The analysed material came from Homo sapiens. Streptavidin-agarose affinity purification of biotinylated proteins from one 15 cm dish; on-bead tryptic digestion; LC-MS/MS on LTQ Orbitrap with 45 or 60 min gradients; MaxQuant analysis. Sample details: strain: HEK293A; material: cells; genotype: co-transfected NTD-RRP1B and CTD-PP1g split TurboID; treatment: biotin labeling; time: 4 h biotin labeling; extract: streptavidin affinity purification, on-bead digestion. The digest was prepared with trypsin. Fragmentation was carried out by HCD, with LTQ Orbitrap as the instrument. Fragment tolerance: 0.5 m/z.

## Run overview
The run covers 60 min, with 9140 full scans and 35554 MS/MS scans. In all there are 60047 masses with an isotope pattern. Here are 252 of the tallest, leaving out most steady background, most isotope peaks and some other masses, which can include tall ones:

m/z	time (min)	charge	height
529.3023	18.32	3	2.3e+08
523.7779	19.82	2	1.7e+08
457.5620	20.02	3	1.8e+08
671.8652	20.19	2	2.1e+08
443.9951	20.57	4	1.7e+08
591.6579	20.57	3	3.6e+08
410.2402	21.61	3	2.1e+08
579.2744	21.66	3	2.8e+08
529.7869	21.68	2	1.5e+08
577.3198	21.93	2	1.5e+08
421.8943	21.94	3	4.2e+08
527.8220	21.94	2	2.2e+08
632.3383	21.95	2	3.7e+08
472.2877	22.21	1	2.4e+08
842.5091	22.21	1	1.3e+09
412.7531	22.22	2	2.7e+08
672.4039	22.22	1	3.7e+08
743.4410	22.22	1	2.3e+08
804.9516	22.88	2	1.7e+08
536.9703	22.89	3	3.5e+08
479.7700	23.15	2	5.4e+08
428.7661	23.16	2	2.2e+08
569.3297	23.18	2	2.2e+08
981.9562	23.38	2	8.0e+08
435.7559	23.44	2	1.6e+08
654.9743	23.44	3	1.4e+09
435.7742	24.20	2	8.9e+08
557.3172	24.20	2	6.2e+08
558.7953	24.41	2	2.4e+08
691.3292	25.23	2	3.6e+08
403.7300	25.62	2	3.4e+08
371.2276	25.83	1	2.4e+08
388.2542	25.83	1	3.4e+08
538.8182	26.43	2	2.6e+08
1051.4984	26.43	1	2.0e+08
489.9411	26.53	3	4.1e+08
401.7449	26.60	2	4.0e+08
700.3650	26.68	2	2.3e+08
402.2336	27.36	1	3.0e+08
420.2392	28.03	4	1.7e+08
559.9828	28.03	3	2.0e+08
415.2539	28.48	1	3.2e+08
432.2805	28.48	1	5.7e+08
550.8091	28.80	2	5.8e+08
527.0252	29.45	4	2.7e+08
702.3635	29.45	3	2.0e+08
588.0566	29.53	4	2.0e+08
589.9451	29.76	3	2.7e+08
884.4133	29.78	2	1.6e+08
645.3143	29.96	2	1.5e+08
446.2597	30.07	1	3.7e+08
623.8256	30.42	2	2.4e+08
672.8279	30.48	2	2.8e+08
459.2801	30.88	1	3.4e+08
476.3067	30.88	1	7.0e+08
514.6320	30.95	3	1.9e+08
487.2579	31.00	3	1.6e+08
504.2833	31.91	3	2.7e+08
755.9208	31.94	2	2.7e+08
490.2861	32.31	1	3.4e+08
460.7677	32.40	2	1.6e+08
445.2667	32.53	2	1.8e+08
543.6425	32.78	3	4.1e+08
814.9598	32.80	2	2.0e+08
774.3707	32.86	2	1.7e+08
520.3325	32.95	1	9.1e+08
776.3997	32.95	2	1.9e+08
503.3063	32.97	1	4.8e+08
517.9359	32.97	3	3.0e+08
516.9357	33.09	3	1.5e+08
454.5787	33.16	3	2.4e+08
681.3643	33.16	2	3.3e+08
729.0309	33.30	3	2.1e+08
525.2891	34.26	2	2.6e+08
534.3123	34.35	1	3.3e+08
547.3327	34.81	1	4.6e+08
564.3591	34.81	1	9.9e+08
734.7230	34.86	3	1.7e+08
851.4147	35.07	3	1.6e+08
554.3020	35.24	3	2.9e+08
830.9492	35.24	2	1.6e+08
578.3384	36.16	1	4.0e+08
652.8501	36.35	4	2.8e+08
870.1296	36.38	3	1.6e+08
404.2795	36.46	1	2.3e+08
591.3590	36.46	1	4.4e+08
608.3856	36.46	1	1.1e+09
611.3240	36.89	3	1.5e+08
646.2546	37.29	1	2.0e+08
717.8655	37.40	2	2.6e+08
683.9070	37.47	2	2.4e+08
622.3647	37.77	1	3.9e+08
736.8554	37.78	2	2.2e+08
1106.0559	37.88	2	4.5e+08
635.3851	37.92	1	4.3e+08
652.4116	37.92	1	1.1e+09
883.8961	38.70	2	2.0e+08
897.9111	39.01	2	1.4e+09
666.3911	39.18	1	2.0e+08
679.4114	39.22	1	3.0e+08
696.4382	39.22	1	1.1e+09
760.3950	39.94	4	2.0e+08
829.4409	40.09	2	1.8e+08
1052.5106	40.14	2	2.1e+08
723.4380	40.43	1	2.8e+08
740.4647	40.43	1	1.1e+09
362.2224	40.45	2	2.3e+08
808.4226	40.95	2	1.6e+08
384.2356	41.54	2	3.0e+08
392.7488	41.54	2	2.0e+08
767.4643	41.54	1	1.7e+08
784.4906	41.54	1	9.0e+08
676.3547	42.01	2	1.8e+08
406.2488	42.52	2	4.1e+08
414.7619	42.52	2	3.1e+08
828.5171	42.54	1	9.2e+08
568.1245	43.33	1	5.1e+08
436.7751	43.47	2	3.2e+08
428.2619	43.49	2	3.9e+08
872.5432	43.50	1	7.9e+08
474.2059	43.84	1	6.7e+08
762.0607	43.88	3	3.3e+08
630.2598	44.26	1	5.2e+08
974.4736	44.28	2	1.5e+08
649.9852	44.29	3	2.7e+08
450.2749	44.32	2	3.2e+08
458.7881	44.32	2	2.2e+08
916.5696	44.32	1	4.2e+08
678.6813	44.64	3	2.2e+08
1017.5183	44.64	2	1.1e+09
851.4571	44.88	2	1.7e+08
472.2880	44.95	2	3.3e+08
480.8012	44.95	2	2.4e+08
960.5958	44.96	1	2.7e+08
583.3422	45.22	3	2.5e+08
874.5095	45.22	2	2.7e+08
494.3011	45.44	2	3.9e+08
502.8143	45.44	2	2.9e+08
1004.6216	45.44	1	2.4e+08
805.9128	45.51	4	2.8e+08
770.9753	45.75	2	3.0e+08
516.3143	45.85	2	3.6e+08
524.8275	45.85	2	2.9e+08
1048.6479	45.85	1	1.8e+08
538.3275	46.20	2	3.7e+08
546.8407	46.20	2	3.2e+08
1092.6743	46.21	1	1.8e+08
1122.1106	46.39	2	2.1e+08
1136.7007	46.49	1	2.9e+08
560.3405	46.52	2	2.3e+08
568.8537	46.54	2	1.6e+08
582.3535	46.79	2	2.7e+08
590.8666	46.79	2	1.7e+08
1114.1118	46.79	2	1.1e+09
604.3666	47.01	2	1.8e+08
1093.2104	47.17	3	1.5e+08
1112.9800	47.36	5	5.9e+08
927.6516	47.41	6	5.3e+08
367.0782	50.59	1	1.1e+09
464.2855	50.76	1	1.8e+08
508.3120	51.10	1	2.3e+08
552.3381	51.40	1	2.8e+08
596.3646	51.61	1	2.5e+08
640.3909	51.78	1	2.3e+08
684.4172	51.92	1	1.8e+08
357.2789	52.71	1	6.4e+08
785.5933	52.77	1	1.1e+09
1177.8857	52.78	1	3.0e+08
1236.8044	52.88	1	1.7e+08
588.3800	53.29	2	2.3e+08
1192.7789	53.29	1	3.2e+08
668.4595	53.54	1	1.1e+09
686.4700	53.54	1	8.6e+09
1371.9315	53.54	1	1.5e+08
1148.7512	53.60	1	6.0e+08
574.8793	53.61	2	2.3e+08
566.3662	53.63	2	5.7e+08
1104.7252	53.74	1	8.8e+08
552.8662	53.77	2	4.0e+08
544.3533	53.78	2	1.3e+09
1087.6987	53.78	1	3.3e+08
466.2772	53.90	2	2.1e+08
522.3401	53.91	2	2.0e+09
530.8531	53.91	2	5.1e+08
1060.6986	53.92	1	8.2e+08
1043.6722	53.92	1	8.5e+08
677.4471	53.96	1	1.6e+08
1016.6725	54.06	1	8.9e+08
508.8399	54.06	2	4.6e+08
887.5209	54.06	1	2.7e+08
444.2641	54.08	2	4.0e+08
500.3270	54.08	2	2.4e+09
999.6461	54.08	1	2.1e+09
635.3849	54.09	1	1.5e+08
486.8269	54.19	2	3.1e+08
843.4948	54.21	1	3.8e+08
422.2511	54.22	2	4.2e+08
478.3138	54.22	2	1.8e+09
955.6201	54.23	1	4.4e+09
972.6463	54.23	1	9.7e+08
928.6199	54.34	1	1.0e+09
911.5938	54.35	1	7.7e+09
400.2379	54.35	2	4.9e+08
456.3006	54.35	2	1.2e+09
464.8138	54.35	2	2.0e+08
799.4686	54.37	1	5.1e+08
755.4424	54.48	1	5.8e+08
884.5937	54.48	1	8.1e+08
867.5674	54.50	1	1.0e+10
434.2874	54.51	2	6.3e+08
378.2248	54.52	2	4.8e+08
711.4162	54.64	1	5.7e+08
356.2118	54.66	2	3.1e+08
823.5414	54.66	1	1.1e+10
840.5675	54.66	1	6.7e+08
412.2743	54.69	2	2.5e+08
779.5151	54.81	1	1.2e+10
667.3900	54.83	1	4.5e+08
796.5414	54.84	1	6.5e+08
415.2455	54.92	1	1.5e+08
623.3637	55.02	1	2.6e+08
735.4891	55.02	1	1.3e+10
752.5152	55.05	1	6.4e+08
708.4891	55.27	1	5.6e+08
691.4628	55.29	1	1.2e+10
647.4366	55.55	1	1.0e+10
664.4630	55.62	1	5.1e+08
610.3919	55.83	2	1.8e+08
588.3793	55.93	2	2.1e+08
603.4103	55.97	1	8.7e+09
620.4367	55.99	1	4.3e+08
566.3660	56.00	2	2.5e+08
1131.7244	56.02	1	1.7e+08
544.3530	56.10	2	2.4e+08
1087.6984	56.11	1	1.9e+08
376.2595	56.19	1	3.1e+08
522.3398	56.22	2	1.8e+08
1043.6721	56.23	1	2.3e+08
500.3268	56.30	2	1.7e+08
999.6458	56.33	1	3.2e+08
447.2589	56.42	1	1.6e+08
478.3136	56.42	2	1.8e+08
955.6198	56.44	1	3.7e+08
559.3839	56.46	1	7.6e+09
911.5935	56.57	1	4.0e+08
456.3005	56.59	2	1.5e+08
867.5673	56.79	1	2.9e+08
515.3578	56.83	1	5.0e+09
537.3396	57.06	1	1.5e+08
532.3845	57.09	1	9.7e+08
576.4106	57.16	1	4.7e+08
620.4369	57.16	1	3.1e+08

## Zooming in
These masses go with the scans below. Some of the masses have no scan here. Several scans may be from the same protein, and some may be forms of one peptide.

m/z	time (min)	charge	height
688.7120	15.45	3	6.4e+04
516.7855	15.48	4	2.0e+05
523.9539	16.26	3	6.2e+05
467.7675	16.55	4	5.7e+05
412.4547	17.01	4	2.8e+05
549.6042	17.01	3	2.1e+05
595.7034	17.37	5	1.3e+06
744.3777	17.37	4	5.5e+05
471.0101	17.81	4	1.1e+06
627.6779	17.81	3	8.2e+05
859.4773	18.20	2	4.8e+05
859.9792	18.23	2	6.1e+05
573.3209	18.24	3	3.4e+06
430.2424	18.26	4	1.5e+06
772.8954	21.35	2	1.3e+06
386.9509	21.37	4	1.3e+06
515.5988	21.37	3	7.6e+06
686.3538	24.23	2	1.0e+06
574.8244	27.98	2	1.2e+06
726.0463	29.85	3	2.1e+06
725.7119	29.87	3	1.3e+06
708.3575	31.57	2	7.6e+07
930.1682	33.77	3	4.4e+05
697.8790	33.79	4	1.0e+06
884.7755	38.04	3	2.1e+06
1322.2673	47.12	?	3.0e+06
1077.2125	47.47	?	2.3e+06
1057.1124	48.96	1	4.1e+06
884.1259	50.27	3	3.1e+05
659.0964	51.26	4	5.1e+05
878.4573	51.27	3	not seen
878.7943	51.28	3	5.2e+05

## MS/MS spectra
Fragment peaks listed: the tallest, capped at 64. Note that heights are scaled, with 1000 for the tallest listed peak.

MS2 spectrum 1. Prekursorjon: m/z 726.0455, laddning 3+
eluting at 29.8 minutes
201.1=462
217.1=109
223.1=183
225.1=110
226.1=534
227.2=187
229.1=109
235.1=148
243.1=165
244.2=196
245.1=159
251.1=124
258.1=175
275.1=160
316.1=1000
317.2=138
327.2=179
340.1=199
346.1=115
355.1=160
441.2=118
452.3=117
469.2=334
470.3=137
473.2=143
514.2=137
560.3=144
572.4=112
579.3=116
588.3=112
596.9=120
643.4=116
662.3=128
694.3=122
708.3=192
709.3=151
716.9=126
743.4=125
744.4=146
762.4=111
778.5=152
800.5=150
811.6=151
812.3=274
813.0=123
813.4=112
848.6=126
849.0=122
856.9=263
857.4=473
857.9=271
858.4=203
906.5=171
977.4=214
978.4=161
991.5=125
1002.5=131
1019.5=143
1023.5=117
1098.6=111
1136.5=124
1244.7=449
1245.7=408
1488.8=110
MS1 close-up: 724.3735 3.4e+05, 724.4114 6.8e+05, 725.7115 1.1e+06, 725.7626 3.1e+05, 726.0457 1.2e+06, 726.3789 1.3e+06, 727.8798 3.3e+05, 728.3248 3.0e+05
Best match: SLDFPQNEPQIKNQFNKK as its M+1 isotope [very likely, 95%]
Protein: Serum response factor-binding protein 1 (SRFBP1, Q8NEF9)
Labelled peaks: 201.1 is b2; 258.1 is y2-17; 275.1 is y2; 316.1 is b3; 560.3 is b5; 744.4 is y12(2+); 778.5 is y6; 811.6 is b14-18(2+); 857.4 is y14(2+); 906.5 is y7; 1019.5 is y8; 1244.7 is y10; 1245.7 is y10 isotope

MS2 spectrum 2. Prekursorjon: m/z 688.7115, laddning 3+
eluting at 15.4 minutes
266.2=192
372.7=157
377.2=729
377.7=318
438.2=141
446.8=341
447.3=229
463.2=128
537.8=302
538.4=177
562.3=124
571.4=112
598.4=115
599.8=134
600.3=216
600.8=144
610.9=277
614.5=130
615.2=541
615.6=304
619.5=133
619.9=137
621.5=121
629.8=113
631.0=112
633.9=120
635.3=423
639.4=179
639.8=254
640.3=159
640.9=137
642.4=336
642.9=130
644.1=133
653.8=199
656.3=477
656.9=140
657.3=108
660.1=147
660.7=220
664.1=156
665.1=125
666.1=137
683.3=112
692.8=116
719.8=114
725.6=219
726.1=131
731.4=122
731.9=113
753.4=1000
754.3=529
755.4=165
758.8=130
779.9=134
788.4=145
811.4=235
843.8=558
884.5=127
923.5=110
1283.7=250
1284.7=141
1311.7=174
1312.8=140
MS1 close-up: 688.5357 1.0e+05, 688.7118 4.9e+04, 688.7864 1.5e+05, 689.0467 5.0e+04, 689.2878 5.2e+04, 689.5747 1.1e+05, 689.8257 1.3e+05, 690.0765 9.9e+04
Best match: IKERVEEKEGIPPQQQR [very likely, 90%]
Protein: Ubiquitin-like protein NEDD8 (NEDD8, Q15843)
Labelled peaks: 377.2 is y6(2+); 438.2 is b11(3+); 571.4 is b9(2+); 598.4 is a5; 600.3 is b10(2+); 656.3 is y5; 719.8 is y12(2+); 753.4 is y6; 754.3 is y6 isotope; 884.5 is b7; 923.5 is y8; 1311.7 is b11; 1312.8 is b11 isotope

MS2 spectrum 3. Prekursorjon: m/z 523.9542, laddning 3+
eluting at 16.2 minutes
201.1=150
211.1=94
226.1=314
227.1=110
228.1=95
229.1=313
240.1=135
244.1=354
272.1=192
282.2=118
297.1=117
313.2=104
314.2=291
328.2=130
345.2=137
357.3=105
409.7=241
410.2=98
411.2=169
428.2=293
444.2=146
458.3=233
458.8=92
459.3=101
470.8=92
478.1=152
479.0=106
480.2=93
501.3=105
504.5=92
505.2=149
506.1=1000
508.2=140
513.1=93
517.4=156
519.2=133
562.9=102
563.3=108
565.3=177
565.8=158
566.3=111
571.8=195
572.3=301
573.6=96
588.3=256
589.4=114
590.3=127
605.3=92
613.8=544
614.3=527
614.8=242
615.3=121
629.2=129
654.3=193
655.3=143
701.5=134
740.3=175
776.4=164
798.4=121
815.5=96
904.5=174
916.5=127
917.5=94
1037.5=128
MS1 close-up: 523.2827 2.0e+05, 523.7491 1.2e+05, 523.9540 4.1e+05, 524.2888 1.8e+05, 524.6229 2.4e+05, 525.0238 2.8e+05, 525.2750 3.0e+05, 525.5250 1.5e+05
Best match: KVEAPETNIDKTPK [near certain, 99%]
Protein: Zinc finger CCCH domain-containing protein 11A (ZC3H11A, O75152)
Labelled peaks: 211.1 is b2-17; 226.1 is y2-18; 244.1 is y2; 328.2 is y3-17 or b6(2+); 345.2 is y3; 357.3 is b3; 410.2 is b4-18; 411.2 is b4-17; 428.2 is b4; 458.8 is y8(2+); 571.8 is y10(2+); 588.3 is y5; 589.4 is y5 isotope; 654.3 is b6; 701.5 is y6; 815.5 is y7; 916.5 is y8; 917.5 is y8 isotope

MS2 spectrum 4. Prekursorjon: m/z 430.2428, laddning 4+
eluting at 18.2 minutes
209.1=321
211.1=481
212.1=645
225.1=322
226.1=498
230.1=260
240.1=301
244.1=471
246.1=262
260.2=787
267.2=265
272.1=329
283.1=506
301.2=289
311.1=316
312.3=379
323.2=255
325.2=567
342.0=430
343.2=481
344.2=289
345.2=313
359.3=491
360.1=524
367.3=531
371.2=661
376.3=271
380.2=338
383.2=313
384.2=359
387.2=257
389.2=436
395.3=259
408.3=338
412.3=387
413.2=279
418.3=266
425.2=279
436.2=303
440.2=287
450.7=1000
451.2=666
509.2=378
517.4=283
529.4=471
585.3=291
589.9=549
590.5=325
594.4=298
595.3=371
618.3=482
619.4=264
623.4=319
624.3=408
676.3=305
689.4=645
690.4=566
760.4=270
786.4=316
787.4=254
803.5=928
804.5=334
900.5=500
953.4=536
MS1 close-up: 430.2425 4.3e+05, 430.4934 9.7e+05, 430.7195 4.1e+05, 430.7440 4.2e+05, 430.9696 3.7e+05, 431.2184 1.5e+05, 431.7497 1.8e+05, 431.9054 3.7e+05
Best match: YKPLNTTPNATKEIK [near certain, 99%]
Protein: Serine/threonine-protein phosphatase 1 regulatory subunit 10 (PPP1R10, Q96QC0)
Labelled peaks: 260.2 is y2; 301.2 is y8(3+); 359.3 is b6(2+); 389.2 is y3 or b3; 450.7 is y8(2+); 517.4 is y4; 618.3 is y5; 689.4 is y6; 786.4 is b14(2+); 803.5 is y7; 804.5 is y7 isotope; 900.5 is y8

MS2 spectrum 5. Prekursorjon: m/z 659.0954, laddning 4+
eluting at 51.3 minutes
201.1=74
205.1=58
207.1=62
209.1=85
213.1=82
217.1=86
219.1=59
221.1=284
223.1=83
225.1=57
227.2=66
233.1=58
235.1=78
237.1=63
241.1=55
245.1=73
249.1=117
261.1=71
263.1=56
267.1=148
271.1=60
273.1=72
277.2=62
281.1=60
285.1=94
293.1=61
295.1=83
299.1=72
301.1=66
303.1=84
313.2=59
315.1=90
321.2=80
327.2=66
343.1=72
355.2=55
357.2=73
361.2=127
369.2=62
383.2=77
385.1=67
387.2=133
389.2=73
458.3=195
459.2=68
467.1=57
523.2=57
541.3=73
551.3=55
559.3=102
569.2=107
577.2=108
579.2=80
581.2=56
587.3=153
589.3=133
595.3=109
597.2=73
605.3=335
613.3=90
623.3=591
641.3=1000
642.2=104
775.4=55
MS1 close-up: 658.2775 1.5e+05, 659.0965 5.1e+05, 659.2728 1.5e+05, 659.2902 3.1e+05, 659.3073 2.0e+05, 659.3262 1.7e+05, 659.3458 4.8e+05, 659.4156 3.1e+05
Best match: SSEDEELRKLASVLVSDWMAVIR [toss-up, 60%]
Protein: Serine/threonine-protein phosphatase 1 regulatory subunit 10 (PPP1R10, Q96QC0), if the peptide is right
Labelled peaks: 295.1 is y5(2+); 387.2 is y3; 458.3 is y4; 459.2 is y4 isotope; 589.3 is y5; 595.3 is y10(2+); 775.4 is y6

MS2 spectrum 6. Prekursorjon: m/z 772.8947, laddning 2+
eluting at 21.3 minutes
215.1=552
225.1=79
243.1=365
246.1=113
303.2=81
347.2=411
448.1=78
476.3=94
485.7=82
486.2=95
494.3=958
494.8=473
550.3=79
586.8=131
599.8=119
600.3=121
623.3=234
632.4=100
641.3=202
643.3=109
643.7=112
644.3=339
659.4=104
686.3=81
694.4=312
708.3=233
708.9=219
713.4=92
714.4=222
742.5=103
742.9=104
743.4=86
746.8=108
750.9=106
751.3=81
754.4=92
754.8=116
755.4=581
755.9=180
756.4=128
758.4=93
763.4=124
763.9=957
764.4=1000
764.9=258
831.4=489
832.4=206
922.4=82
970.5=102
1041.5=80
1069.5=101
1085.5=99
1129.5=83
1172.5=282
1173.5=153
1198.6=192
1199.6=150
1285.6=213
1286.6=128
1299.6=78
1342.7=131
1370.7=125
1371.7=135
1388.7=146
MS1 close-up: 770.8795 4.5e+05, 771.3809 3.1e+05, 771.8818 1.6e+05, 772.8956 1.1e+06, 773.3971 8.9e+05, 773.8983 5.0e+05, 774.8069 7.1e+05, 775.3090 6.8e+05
Best match: EILSDRHAFETAR [near certain, 99%]
Protein: Serine/threonine-protein phosphatase 1 regulatory subunit 10 (PPP1R10, Q96QC0)
Labelled peaks: 215.1 is a2; 225.1 is b2-18; 243.1 is b2; 246.1 is y2; 347.2 is y3; 476.3 is y4; 494.3 is y8(2+); 599.8 is b10(2+); 623.3 is y5; 694.4 is y6; 708.3 is y12(2+); 714.4 is b6; 763.9 is parent-18(2+); 831.4 is y7; 832.4 is y7 isotope; 922.4 is b8; 970.5 is y8-17; 1041.5 is a9; 1069.5 is b9; 1085.5 is y9-17; 1172.5 is y10-17; 1173.5 is y10-17 isotope; 1198.6 is b10; 1199.6 is b10 isotope; 1285.6 is y11-17; 1286.6 is y11-17 isotope; 1299.6 is b11; 1342.7 is a12; 1370.7 is b12; 1371.7 is b12 isotope

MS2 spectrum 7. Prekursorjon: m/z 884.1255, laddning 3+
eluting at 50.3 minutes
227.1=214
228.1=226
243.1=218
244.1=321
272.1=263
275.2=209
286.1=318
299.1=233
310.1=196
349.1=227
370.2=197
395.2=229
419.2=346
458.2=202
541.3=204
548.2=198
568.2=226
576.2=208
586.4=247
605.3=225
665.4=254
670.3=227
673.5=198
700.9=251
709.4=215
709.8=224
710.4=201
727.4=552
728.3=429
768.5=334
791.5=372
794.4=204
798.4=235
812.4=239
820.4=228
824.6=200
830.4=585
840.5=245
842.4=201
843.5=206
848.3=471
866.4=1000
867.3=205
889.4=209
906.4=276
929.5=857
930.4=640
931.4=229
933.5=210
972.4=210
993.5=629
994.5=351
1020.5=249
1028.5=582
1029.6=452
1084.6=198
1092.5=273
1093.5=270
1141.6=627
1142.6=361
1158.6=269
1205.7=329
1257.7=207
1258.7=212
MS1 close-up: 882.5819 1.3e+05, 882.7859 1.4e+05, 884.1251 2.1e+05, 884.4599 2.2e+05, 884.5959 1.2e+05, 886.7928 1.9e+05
Best match: SSEDEELRKLASVLVSDWM(ox)AVIR as its M+1 isotope [near certain, 98%]
Protein: Serine/threonine-protein phosphatase 1 regulatory subunit 10 (PPP1R10, Q96QC0)
Labelled peaks: 286.1 is b3-18; 419.2 is b4; 458.2 is y4; 548.2 is b5; 605.3 is y5; 673.5 is b12(2+); 791.5 is y6; 843.5 is y15-18(2+); 889.4 is y7-17; 906.4 is y7; 993.5 is y8; 994.5 is y8 isotope; 1092.5 is y9; 1205.7 is y10; 1258.7 is b11

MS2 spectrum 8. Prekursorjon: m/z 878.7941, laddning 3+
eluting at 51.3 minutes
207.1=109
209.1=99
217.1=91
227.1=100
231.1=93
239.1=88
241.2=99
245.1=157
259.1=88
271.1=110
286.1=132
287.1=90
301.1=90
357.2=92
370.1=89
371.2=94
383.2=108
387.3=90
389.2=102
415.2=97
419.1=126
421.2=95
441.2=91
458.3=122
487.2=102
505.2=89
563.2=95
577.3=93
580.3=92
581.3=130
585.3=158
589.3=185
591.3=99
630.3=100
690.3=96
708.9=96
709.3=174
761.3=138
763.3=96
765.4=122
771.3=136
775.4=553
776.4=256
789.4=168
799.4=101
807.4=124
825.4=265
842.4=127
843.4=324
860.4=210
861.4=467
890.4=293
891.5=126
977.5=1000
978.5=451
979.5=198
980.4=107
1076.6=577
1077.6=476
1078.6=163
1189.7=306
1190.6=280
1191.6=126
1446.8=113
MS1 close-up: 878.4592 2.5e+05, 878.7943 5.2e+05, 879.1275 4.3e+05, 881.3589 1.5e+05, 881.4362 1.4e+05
Best match: SSEDEELRKLASVLVSDWMAVIR as its M+1 isotope [near certain, 99%]
Protein: Serine/threonine-protein phosphatase 1 regulatory subunit 10 (PPP1R10, Q96QC0)
Labelled peaks: 271.1 is y2-17; 286.1 is b3-18; 387.3 is y3; 419.1 is b4; 458.3 is y4; 589.3 is y5; 630.3 is b11(2+); 775.4 is y6; 776.4 is y6 isotope; 890.4 is y7; 891.5 is y7 isotope; 977.5 is y8; 978.5 is y8 isotope; 1076.6 is y9; 1077.6 is y9 isotope; 1189.7 is y10; 1190.6 is y10 isotope; 1446.8 is y13

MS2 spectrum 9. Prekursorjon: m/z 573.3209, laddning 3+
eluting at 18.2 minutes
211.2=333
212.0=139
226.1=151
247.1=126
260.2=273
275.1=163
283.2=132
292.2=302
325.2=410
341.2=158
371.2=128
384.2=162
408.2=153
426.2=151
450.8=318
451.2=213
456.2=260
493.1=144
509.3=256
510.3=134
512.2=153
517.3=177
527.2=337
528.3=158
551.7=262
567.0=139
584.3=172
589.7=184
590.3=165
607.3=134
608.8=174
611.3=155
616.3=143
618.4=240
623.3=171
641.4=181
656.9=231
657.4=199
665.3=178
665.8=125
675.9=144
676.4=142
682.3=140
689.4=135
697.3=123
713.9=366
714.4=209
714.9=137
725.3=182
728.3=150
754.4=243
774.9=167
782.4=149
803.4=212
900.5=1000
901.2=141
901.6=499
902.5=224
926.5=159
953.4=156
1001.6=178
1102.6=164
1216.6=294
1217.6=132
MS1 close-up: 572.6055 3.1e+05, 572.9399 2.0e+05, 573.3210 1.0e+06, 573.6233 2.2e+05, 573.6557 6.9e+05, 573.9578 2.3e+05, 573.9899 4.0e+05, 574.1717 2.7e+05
Same neutral mass as scan 4, in a different charge state and at about the same time. Recurring here: scan 4's y2, y4, y5, y6, y7, y8 and y8(2+).
Best match: YKPLNTTPNATKEIK [near certain, 99%]
Protein: Serine/threonine-protein phosphatase 1 regulatory subunit 10 (PPP1R10, Q96QC0)
Labelled peaks: 260.2 is y2; 275.1 is b2-17; 292.2 is b2; 371.2 is b3-18 or y3-18; 450.8 is y8(2+); 517.3 is y4; 608.8 is y11(2+); 616.3 is b5; 618.4 is y5; 665.3 is b12(2+) or y12(2+); 689.4 is y6; 713.9 is y13(2+); 803.4 is y7; 900.5 is y8; 1001.6 is y9; 1102.6 is y10; 1216.6 is y11; 1217.6 is y11 isotope

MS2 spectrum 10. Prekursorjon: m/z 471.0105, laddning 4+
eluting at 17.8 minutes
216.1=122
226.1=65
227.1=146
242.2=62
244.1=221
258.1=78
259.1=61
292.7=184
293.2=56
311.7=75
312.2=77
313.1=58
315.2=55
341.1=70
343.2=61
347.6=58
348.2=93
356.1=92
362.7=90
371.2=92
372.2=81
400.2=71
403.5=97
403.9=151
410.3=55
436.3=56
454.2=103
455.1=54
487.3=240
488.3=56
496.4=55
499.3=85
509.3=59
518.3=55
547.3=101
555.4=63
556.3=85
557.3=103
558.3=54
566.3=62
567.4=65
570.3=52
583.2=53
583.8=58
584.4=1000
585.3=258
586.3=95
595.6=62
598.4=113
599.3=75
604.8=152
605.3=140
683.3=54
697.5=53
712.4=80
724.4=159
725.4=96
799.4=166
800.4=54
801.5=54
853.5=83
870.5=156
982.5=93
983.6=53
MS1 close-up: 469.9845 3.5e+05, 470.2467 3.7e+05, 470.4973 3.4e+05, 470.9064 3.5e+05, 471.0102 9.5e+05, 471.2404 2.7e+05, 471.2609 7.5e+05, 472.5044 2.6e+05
Best match: AGELKVVN(deam)GAAASQPPSKR [very likely, 90%]
Protein: Splicing factor 3B subunit 1 (SF3B1, O75533)
Labelled peaks: 258.1 is b3; 292.7 is y5(2+); 343.2 is a4; 371.2 is b4; 400.2 is y7(2+); 487.3 is y4; 488.3 is y4 isotope; 499.3 is b5; 584.4 is y5; 598.4 is b6; 697.5 is b7; 712.4 is y6; 799.4 is y7; 800.4 is y7 isotope; 853.5 is y8-17; 870.5 is y8

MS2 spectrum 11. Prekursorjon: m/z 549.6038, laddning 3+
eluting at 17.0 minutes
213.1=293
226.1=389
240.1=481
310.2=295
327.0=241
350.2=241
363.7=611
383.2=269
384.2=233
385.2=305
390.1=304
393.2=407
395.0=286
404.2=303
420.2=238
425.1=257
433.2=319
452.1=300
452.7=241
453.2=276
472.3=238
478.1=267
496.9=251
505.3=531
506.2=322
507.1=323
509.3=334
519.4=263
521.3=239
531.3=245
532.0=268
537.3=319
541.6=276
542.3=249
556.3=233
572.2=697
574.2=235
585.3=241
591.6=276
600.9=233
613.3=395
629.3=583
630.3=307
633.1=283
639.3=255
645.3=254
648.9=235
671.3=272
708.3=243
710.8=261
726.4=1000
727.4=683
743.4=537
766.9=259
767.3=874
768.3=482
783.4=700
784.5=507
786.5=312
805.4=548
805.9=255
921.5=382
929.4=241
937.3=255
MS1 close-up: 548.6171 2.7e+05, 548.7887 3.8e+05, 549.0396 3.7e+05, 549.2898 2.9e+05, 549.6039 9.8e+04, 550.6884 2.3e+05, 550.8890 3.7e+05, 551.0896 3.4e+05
Best match: GGPMRGGPGPGPGPYHR [near certain, 99%]
Protein: Serine/threonine-protein phosphatase 1 regulatory subunit 10 (PPP1R10, Q96QC0)
Labelled peaks: 363.7 is y6(2+); 556.3 is b6; 572.2 is y4; 585.3 is a7; 613.3 is b7; 629.3 is y5; 630.3 is y5 isotope; 708.3 is y6-18; 726.4 is y6; 766.9 is y15(2+); 783.4 is y7; 921.5 is b11; 937.3 is y9

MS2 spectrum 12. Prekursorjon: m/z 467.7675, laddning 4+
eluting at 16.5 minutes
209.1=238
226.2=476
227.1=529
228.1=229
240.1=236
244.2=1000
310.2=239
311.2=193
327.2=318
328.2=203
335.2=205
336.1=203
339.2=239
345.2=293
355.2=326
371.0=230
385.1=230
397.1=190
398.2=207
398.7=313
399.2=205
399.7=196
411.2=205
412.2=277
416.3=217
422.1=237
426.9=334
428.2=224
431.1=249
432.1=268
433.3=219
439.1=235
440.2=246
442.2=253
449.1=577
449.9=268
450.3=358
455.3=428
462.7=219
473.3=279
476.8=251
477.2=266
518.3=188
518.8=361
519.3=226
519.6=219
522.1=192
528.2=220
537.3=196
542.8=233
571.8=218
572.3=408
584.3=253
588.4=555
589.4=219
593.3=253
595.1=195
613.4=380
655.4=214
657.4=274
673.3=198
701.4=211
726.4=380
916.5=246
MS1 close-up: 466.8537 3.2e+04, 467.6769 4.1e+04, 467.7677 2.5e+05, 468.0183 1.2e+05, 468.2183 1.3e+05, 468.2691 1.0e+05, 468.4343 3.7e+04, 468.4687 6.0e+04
Against scan 3, this peptide measures about 298.20 Da heavier. Shared peaks include that scan's y2, y3, y5, y6 and y8. Shifted by that mass: scan 3's b3 to 655.4 (b6 here), b4 to 726.4 (b7 here).
Best match: LGKKVEAPETNIDKTPK [near certain, 99%]
Protein: Zinc finger CCCH domain-containing protein 11A (ZC3H11A, O75152)
Labelled peaks: 226.2 is y2-18; 244.2 is y2; 345.2 is y3; 412.2 is b8(2+); 473.3 is y4; 476.8 is b9(2+); 572.3 is y10(2+); 584.3 is b11(2+); 588.4 is y5; 589.4 is y5 isotope; 655.4 is b6; 701.4 is y6; 726.4 is b7; 916.5 is y8

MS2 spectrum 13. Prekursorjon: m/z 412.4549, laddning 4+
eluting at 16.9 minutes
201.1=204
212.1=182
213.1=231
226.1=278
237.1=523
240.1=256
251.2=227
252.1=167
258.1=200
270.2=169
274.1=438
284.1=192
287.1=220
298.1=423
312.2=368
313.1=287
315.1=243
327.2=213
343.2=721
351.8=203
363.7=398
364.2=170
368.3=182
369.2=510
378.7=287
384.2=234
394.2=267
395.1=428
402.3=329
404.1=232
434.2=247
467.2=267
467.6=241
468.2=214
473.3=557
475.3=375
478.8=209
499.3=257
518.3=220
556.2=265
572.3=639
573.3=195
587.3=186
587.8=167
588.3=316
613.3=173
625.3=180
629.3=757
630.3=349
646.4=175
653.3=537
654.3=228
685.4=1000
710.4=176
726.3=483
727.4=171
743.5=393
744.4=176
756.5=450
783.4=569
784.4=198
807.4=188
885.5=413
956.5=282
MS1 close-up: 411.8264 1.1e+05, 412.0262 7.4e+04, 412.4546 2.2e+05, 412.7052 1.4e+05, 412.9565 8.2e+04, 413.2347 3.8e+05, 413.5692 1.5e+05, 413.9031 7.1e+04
Same neutral mass as scan 11, at another charge and at about the same time. The peaks in common include that scan's b6, b7, y4, y5, y6, y6(2+) and y7.
Best match: GGPMRGGPGPGPGPYHR [near certain, 99%]
Protein: Serine/threonine-protein phosphatase 1 regulatory subunit 10 (PPP1R10, Q96QC0)
Labelled peaks: 212.1 is b3; 312.2 is y2; 315.1 is a4 or y5(2+); 343.2 is b4; 363.7 is y6(2+); 384.2 is b9(2+); 475.3 is y3; 499.3 is b5; 518.3 is y10(2+); 556.2 is b6; 572.3 is y4; 573.3 is y4 isotope; 613.3 is b7; 629.3 is y5; 630.3 is y5 isotope; 653.3 is y13(2+); 710.4 is b8; 726.3 is y6; 727.4 is y6 isotope; 783.4 is y7; 784.4 is y7 isotope

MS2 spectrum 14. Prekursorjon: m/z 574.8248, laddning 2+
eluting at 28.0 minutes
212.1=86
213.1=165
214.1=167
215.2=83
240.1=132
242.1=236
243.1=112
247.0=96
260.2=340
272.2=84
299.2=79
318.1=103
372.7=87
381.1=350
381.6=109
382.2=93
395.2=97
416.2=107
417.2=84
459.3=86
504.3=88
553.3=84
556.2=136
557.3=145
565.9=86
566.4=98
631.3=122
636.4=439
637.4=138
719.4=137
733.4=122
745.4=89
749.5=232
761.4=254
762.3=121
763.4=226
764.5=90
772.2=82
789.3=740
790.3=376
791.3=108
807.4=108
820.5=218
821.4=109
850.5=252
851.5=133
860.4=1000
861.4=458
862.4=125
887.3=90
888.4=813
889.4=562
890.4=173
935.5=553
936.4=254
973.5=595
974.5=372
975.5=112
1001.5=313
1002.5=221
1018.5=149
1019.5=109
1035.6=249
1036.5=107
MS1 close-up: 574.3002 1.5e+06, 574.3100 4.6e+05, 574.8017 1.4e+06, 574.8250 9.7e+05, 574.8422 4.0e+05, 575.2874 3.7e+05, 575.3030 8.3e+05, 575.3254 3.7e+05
Best match: not identified

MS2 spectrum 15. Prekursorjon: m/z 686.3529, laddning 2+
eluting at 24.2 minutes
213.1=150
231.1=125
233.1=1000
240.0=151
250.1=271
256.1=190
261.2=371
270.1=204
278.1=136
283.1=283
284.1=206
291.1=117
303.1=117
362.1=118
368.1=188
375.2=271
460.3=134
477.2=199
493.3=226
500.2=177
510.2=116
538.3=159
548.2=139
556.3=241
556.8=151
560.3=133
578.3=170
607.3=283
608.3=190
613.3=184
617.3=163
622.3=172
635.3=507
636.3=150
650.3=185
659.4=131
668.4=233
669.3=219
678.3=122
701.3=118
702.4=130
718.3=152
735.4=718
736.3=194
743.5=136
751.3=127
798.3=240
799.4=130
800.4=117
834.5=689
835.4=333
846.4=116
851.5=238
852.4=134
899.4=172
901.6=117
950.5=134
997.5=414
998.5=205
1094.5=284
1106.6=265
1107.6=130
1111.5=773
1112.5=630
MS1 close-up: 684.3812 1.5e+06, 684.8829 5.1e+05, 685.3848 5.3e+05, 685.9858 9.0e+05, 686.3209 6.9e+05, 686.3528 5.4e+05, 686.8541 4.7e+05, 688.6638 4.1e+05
Best match: YTPMEFKTLNK [long shot, 30%]
Protein: Semaphorin-5B (SEMA5B, Q9P283), if the peptide is right
Labelled peaks: 261.2 is y2; 362.1 is b3; 493.3 is b4; 622.3 is b5; 751.3 is b6-18; 1094.5 is b9-17; 1111.5 is b9; 1112.5 is b9 isotope

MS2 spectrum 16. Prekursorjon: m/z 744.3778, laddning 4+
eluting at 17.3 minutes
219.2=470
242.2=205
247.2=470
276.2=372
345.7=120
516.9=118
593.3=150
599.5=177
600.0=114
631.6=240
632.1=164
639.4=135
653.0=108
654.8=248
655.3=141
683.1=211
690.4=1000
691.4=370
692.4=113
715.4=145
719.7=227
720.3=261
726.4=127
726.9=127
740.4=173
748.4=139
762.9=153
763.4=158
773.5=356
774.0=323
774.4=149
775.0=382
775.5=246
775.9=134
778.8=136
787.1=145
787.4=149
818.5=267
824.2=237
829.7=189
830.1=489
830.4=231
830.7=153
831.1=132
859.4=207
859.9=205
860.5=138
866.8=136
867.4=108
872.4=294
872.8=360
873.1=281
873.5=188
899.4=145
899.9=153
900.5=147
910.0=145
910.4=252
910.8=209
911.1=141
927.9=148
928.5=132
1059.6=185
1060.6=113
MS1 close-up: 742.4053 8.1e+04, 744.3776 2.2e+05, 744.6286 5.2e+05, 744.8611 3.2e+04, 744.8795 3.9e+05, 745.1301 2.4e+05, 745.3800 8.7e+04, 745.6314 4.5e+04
Best match: VFLKEDTGETHGDTRNDKIKPSTETR [near certain, 99%]
Protein: Serum response factor-binding protein 1 (SRFBP1, Q8NEF9)
Labelled peaks: 219.2 is a2; 247.2 is b2; 276.2 is y2; 593.3 is y5; 653.0 is y17(3+); 690.4 is y6; 691.4 is y6 isotope; 715.4 is b13(2+) or b6-17; 773.5 is y13(2+); 818.5 is y7; 830.1 is y22(3+); 859.4 is y15(2+); 872.8 is y23(3+); 910.4 is y24(3+); 927.9 is y16(2+); 1059.6 is y9; 1060.6 is y9 isotope

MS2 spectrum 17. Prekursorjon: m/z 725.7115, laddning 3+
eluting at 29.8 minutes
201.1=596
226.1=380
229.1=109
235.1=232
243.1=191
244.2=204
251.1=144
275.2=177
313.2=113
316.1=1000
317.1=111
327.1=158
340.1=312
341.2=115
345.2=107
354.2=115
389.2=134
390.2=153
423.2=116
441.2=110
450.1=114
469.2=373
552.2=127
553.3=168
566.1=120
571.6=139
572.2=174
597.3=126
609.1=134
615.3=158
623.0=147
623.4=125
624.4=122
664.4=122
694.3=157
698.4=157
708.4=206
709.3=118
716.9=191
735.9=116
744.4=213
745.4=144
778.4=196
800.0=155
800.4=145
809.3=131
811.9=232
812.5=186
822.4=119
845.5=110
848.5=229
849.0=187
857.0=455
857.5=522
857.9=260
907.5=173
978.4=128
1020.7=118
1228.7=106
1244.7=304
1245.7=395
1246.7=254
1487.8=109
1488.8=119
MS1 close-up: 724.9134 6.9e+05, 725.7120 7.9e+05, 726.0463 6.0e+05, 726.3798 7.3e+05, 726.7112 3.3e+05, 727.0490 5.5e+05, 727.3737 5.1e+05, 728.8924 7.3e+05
Best match: SLDFPQNEPQIKNQFNKK [near certain, 99%]
Protein: Serum response factor-binding protein 1 (SRFBP1, Q8NEF9)
Labelled peaks: 201.1 is b2; 275.2 is y2; 316.1 is b3; 389.2 is y3; 571.6 is y14(3+); 623.0 is y10(2+); 664.4 is y5; 744.4 is y12(2+); 778.4 is y6; 857.0 is y14(2+); 1244.7 is y10; 1487.8 is y12; 1488.8 is y12 isotope

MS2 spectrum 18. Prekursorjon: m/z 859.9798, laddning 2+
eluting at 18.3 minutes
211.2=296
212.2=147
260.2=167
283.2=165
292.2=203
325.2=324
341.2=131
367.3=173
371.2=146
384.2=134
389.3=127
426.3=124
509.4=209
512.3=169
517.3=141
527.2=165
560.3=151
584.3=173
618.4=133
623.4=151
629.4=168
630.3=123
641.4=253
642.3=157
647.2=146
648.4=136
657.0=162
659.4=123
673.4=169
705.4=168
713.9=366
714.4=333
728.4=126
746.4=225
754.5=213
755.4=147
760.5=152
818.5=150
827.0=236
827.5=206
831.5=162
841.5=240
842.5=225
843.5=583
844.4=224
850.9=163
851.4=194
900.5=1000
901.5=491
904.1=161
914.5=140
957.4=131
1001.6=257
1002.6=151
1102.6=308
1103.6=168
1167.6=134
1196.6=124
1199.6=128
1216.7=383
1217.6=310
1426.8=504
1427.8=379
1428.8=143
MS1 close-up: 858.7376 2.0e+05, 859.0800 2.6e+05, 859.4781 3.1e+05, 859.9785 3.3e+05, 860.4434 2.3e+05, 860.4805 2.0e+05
Best match: YKPLNTTPNATKEIK as its M+1 isotope [near certain, 99%]
Protein: Serine/threonine-protein phosphatase 1 regulatory subunit 10 (PPP1R10, Q96QC0)
Labelled peaks: 260.2 is y2; 292.2 is b2; 371.2 is b3-18 or y3-18; 389.3 is y3 or b3; 517.3 is y4; 618.4 is y5; 713.9 is y13(2+); 818.5 is b7; 900.5 is y8; 901.5 is y8 isotope; 1001.6 is y9; 1002.6 is y9 isotope; 1102.6 is y10; 1103.6 is y10 isotope; 1199.6 is y11-17; 1216.7 is y11; 1217.6 is y11 isotope; 1426.8 is y13; 1427.8 is y13 isotope

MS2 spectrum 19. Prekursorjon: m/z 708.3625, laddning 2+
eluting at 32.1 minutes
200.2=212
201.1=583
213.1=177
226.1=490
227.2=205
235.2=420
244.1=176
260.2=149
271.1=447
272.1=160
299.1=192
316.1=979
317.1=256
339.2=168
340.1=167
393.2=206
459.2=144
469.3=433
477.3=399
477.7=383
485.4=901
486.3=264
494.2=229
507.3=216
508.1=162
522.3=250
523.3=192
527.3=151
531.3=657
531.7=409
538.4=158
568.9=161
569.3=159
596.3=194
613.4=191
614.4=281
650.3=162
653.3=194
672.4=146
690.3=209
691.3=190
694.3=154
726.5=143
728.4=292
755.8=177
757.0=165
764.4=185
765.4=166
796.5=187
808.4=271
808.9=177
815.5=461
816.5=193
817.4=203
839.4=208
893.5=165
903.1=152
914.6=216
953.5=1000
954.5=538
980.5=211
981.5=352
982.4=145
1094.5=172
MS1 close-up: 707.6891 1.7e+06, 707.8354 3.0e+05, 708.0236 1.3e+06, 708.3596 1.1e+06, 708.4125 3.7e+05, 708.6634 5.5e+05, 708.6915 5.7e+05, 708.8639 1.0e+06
Compared with scan 17, the neutral mass is about 759.40 Da lighter. Recurring here: that scan's b2 and b3. Moved by the same mass, divided by the ion's charge: that scan's y10 to 485.4 (y4 here), y12 to 728.4 (y6 here), y14(2+) to 477.3 (y8(2+) here).
Best match: SLDFPQNEPQIK [near certain, 99%]
Protein: Serum response factor-binding protein 1 (SRFBP1, Q8NEF9)
Labelled peaks: 201.1 is b2; 260.2 is y2; 316.1 is b3; 477.3 is y8(2+); 485.4 is y4; 486.3 is y4 isotope; 596.3 is y5-18; 614.4 is y5; 728.4 is y6; 839.4 is y7-17; 953.5 is y8; 954.5 is y8 isotope

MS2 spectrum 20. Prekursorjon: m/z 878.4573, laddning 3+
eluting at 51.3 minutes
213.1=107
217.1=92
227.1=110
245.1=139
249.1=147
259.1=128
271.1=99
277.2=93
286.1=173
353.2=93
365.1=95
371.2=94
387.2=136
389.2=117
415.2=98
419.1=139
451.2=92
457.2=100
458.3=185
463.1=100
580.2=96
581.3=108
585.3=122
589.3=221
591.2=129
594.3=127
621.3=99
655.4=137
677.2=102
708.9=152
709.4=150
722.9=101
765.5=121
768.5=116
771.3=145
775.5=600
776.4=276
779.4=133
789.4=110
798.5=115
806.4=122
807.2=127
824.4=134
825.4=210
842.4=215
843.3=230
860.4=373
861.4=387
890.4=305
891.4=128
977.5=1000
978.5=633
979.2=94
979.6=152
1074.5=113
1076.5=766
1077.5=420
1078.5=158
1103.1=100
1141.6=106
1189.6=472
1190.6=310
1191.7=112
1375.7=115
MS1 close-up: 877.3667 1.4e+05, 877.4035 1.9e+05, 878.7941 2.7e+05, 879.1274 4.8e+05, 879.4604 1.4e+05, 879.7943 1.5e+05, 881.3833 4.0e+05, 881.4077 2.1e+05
Best match: SSEDEELRKLASVLVSDWMAVIR [near certain, 99%]
Protein: Serine/threonine-protein phosphatase 1 regulatory subunit 10 (PPP1R10, Q96QC0)
Labelled peaks: 271.1 is y2-17; 286.1 is b3-18; 387.2 is y3; 419.1 is b4; 458.3 is y4; 589.3 is y5; 594.3 is b10(2+); 677.2 is b6; 722.9 is b13(2+); 775.5 is y6; 776.4 is y6 isotope; 779.4 is b14(2+); 890.4 is y7; 891.4 is y7 isotope; 977.5 is y8; 978.5 is y8 isotope; 979.2 is y17(2+); 1074.5 is b9; 1076.5 is y9; 1077.5 is y9 isotope; 1189.6 is y10; 1190.6 is y10 isotope; 1375.7 is y12

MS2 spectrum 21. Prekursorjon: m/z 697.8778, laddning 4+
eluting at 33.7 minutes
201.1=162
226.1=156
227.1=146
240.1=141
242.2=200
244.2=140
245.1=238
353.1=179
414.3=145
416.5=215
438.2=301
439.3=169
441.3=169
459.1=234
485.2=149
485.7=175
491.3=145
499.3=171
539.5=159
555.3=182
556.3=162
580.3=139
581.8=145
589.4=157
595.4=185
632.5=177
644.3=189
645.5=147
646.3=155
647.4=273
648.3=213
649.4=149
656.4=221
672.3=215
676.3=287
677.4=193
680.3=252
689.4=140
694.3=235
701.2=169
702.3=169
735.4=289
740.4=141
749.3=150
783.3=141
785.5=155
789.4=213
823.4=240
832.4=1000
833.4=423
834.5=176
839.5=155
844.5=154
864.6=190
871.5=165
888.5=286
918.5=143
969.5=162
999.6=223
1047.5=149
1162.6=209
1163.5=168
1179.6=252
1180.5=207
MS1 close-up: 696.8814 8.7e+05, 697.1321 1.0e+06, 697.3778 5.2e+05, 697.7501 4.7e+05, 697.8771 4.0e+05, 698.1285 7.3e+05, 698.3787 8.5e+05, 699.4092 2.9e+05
Best match: LSGRLENTKQQLQLPLHPSWEASR [near certain, 99%]
Protein: Serum response factor-binding protein 1 (SRFBP1, Q8NEF9)
Labelled peaks: 201.1 is b2; 240.1 is b3-18; 244.2 is y2-18; 245.1 is y2-17; 414.3 is b4; 485.2 is y8(2+); 648.3 is y5; 656.4 is b6; 735.4 is y6; 832.4 is y7; 833.4 is y7 isotope; 871.5 is b8; 969.5 is y8; 999.6 is b9; 1162.6 is y10-17; 1163.5 is y10-17 isotope; 1179.6 is y10; 1180.5 is y10 isotope

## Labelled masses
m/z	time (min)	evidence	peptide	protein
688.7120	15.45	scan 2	IKERVEEKEGIPPQQQR	NEDD8
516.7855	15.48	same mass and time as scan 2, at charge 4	IKERVEEKEGIPPQQQR	NEDD8
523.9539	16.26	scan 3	KVEAPETNIDKTPK	ZC3H11A
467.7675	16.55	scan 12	LGKKVEAPETNIDKTPK	ZC3H11A
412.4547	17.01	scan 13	GGPMRGGPGPGPGPYHR	PPP1R10
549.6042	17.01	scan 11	GGPMRGGPGPGPGPYHR	PPP1R10
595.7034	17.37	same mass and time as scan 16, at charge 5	VFLKEDTGETHGDTRNDKIKPSTETR	SRFBP1
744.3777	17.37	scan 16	VFLKEDTGETHGDTRNDKIKPSTETR	SRFBP1
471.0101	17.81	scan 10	AGELKVVN(deam)GAAASQPPSKR	SF3B1
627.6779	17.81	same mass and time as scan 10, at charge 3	AGELKVVN(deam)GAAASQPPSKR	SF3B1
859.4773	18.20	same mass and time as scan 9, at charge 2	YKPLNTTPNATKEIK	PPP1R10
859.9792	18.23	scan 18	YKPLNTTPNATKEIK as its M+1 isotope	PPP1R10
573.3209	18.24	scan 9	YKPLNTTPNATKEIK	PPP1R10
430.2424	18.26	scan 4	YKPLNTTPNATKEIK	PPP1R10
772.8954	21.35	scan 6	EILSDRHAFETAR	PPP1R10
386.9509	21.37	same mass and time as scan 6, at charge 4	EILSDRHAFETAR	PPP1R10
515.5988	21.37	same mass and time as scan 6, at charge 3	EILSDRHAFETAR	PPP1R10
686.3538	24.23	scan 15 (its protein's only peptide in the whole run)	YTPMEFKTLNK (only a guess)	SEMA5B, if the peptide is right (rests on one peptide)
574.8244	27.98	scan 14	unknown	-
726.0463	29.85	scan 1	SLDFPQNEPQIKNQFNKK as its M+1 isotope	SRFBP1
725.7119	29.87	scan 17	SLDFPQNEPQIKNQFNKK	SRFBP1
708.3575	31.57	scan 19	SLDFPQNEPQIK	SRFBP1
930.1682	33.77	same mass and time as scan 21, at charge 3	LSGRLENTKQQLQLPLHPSWEASR	SRFBP1
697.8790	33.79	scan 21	LSGRLENTKQQLQLPLHPSWEASR	SRFBP1
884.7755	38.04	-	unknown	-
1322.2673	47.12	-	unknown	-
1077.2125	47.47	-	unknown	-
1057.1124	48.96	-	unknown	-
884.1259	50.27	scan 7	SSEDEELRKLASVLVSDWM(ox)AVIR as its M+1 isotope	PPP1R10
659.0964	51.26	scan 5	SSEDEELRKLASVLVSDWMAVIR (uncertain)	PPP1R10, if the peptide is right
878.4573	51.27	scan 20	SSEDEELRKLASVLVSDWMAVIR	PPP1R10
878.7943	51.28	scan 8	SSEDEELRKLASVLVSDWMAVIR as its M+1 isotope	PPP1R10

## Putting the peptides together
- Scans 1, 16, 17, 19 and 21: 4 peptides of Serum response factor-binding protein 1 (SRFBP1, Q8NEF9). These scans cover residues 313-338 and 367-408 of its 429 residues.
- Scans 3 and 12: 2 peptides of Zinc finger CCCH domain-containing protein 11A (ZC3H11A, O75152). These scans cover residues 307-323 of its 810 residues.
- Scans 4, 6, 7, 8, 9, 11, 13, 18 and 20: 4 peptides of Serine/threonine-protein phosphatase 1 regulatory subunit 10 (PPP1R10, Q96QC0). These scans cover residues 123-145, 263-277, 436-448 and 689-705 of its 940 residues. Scan 5 may belong here too.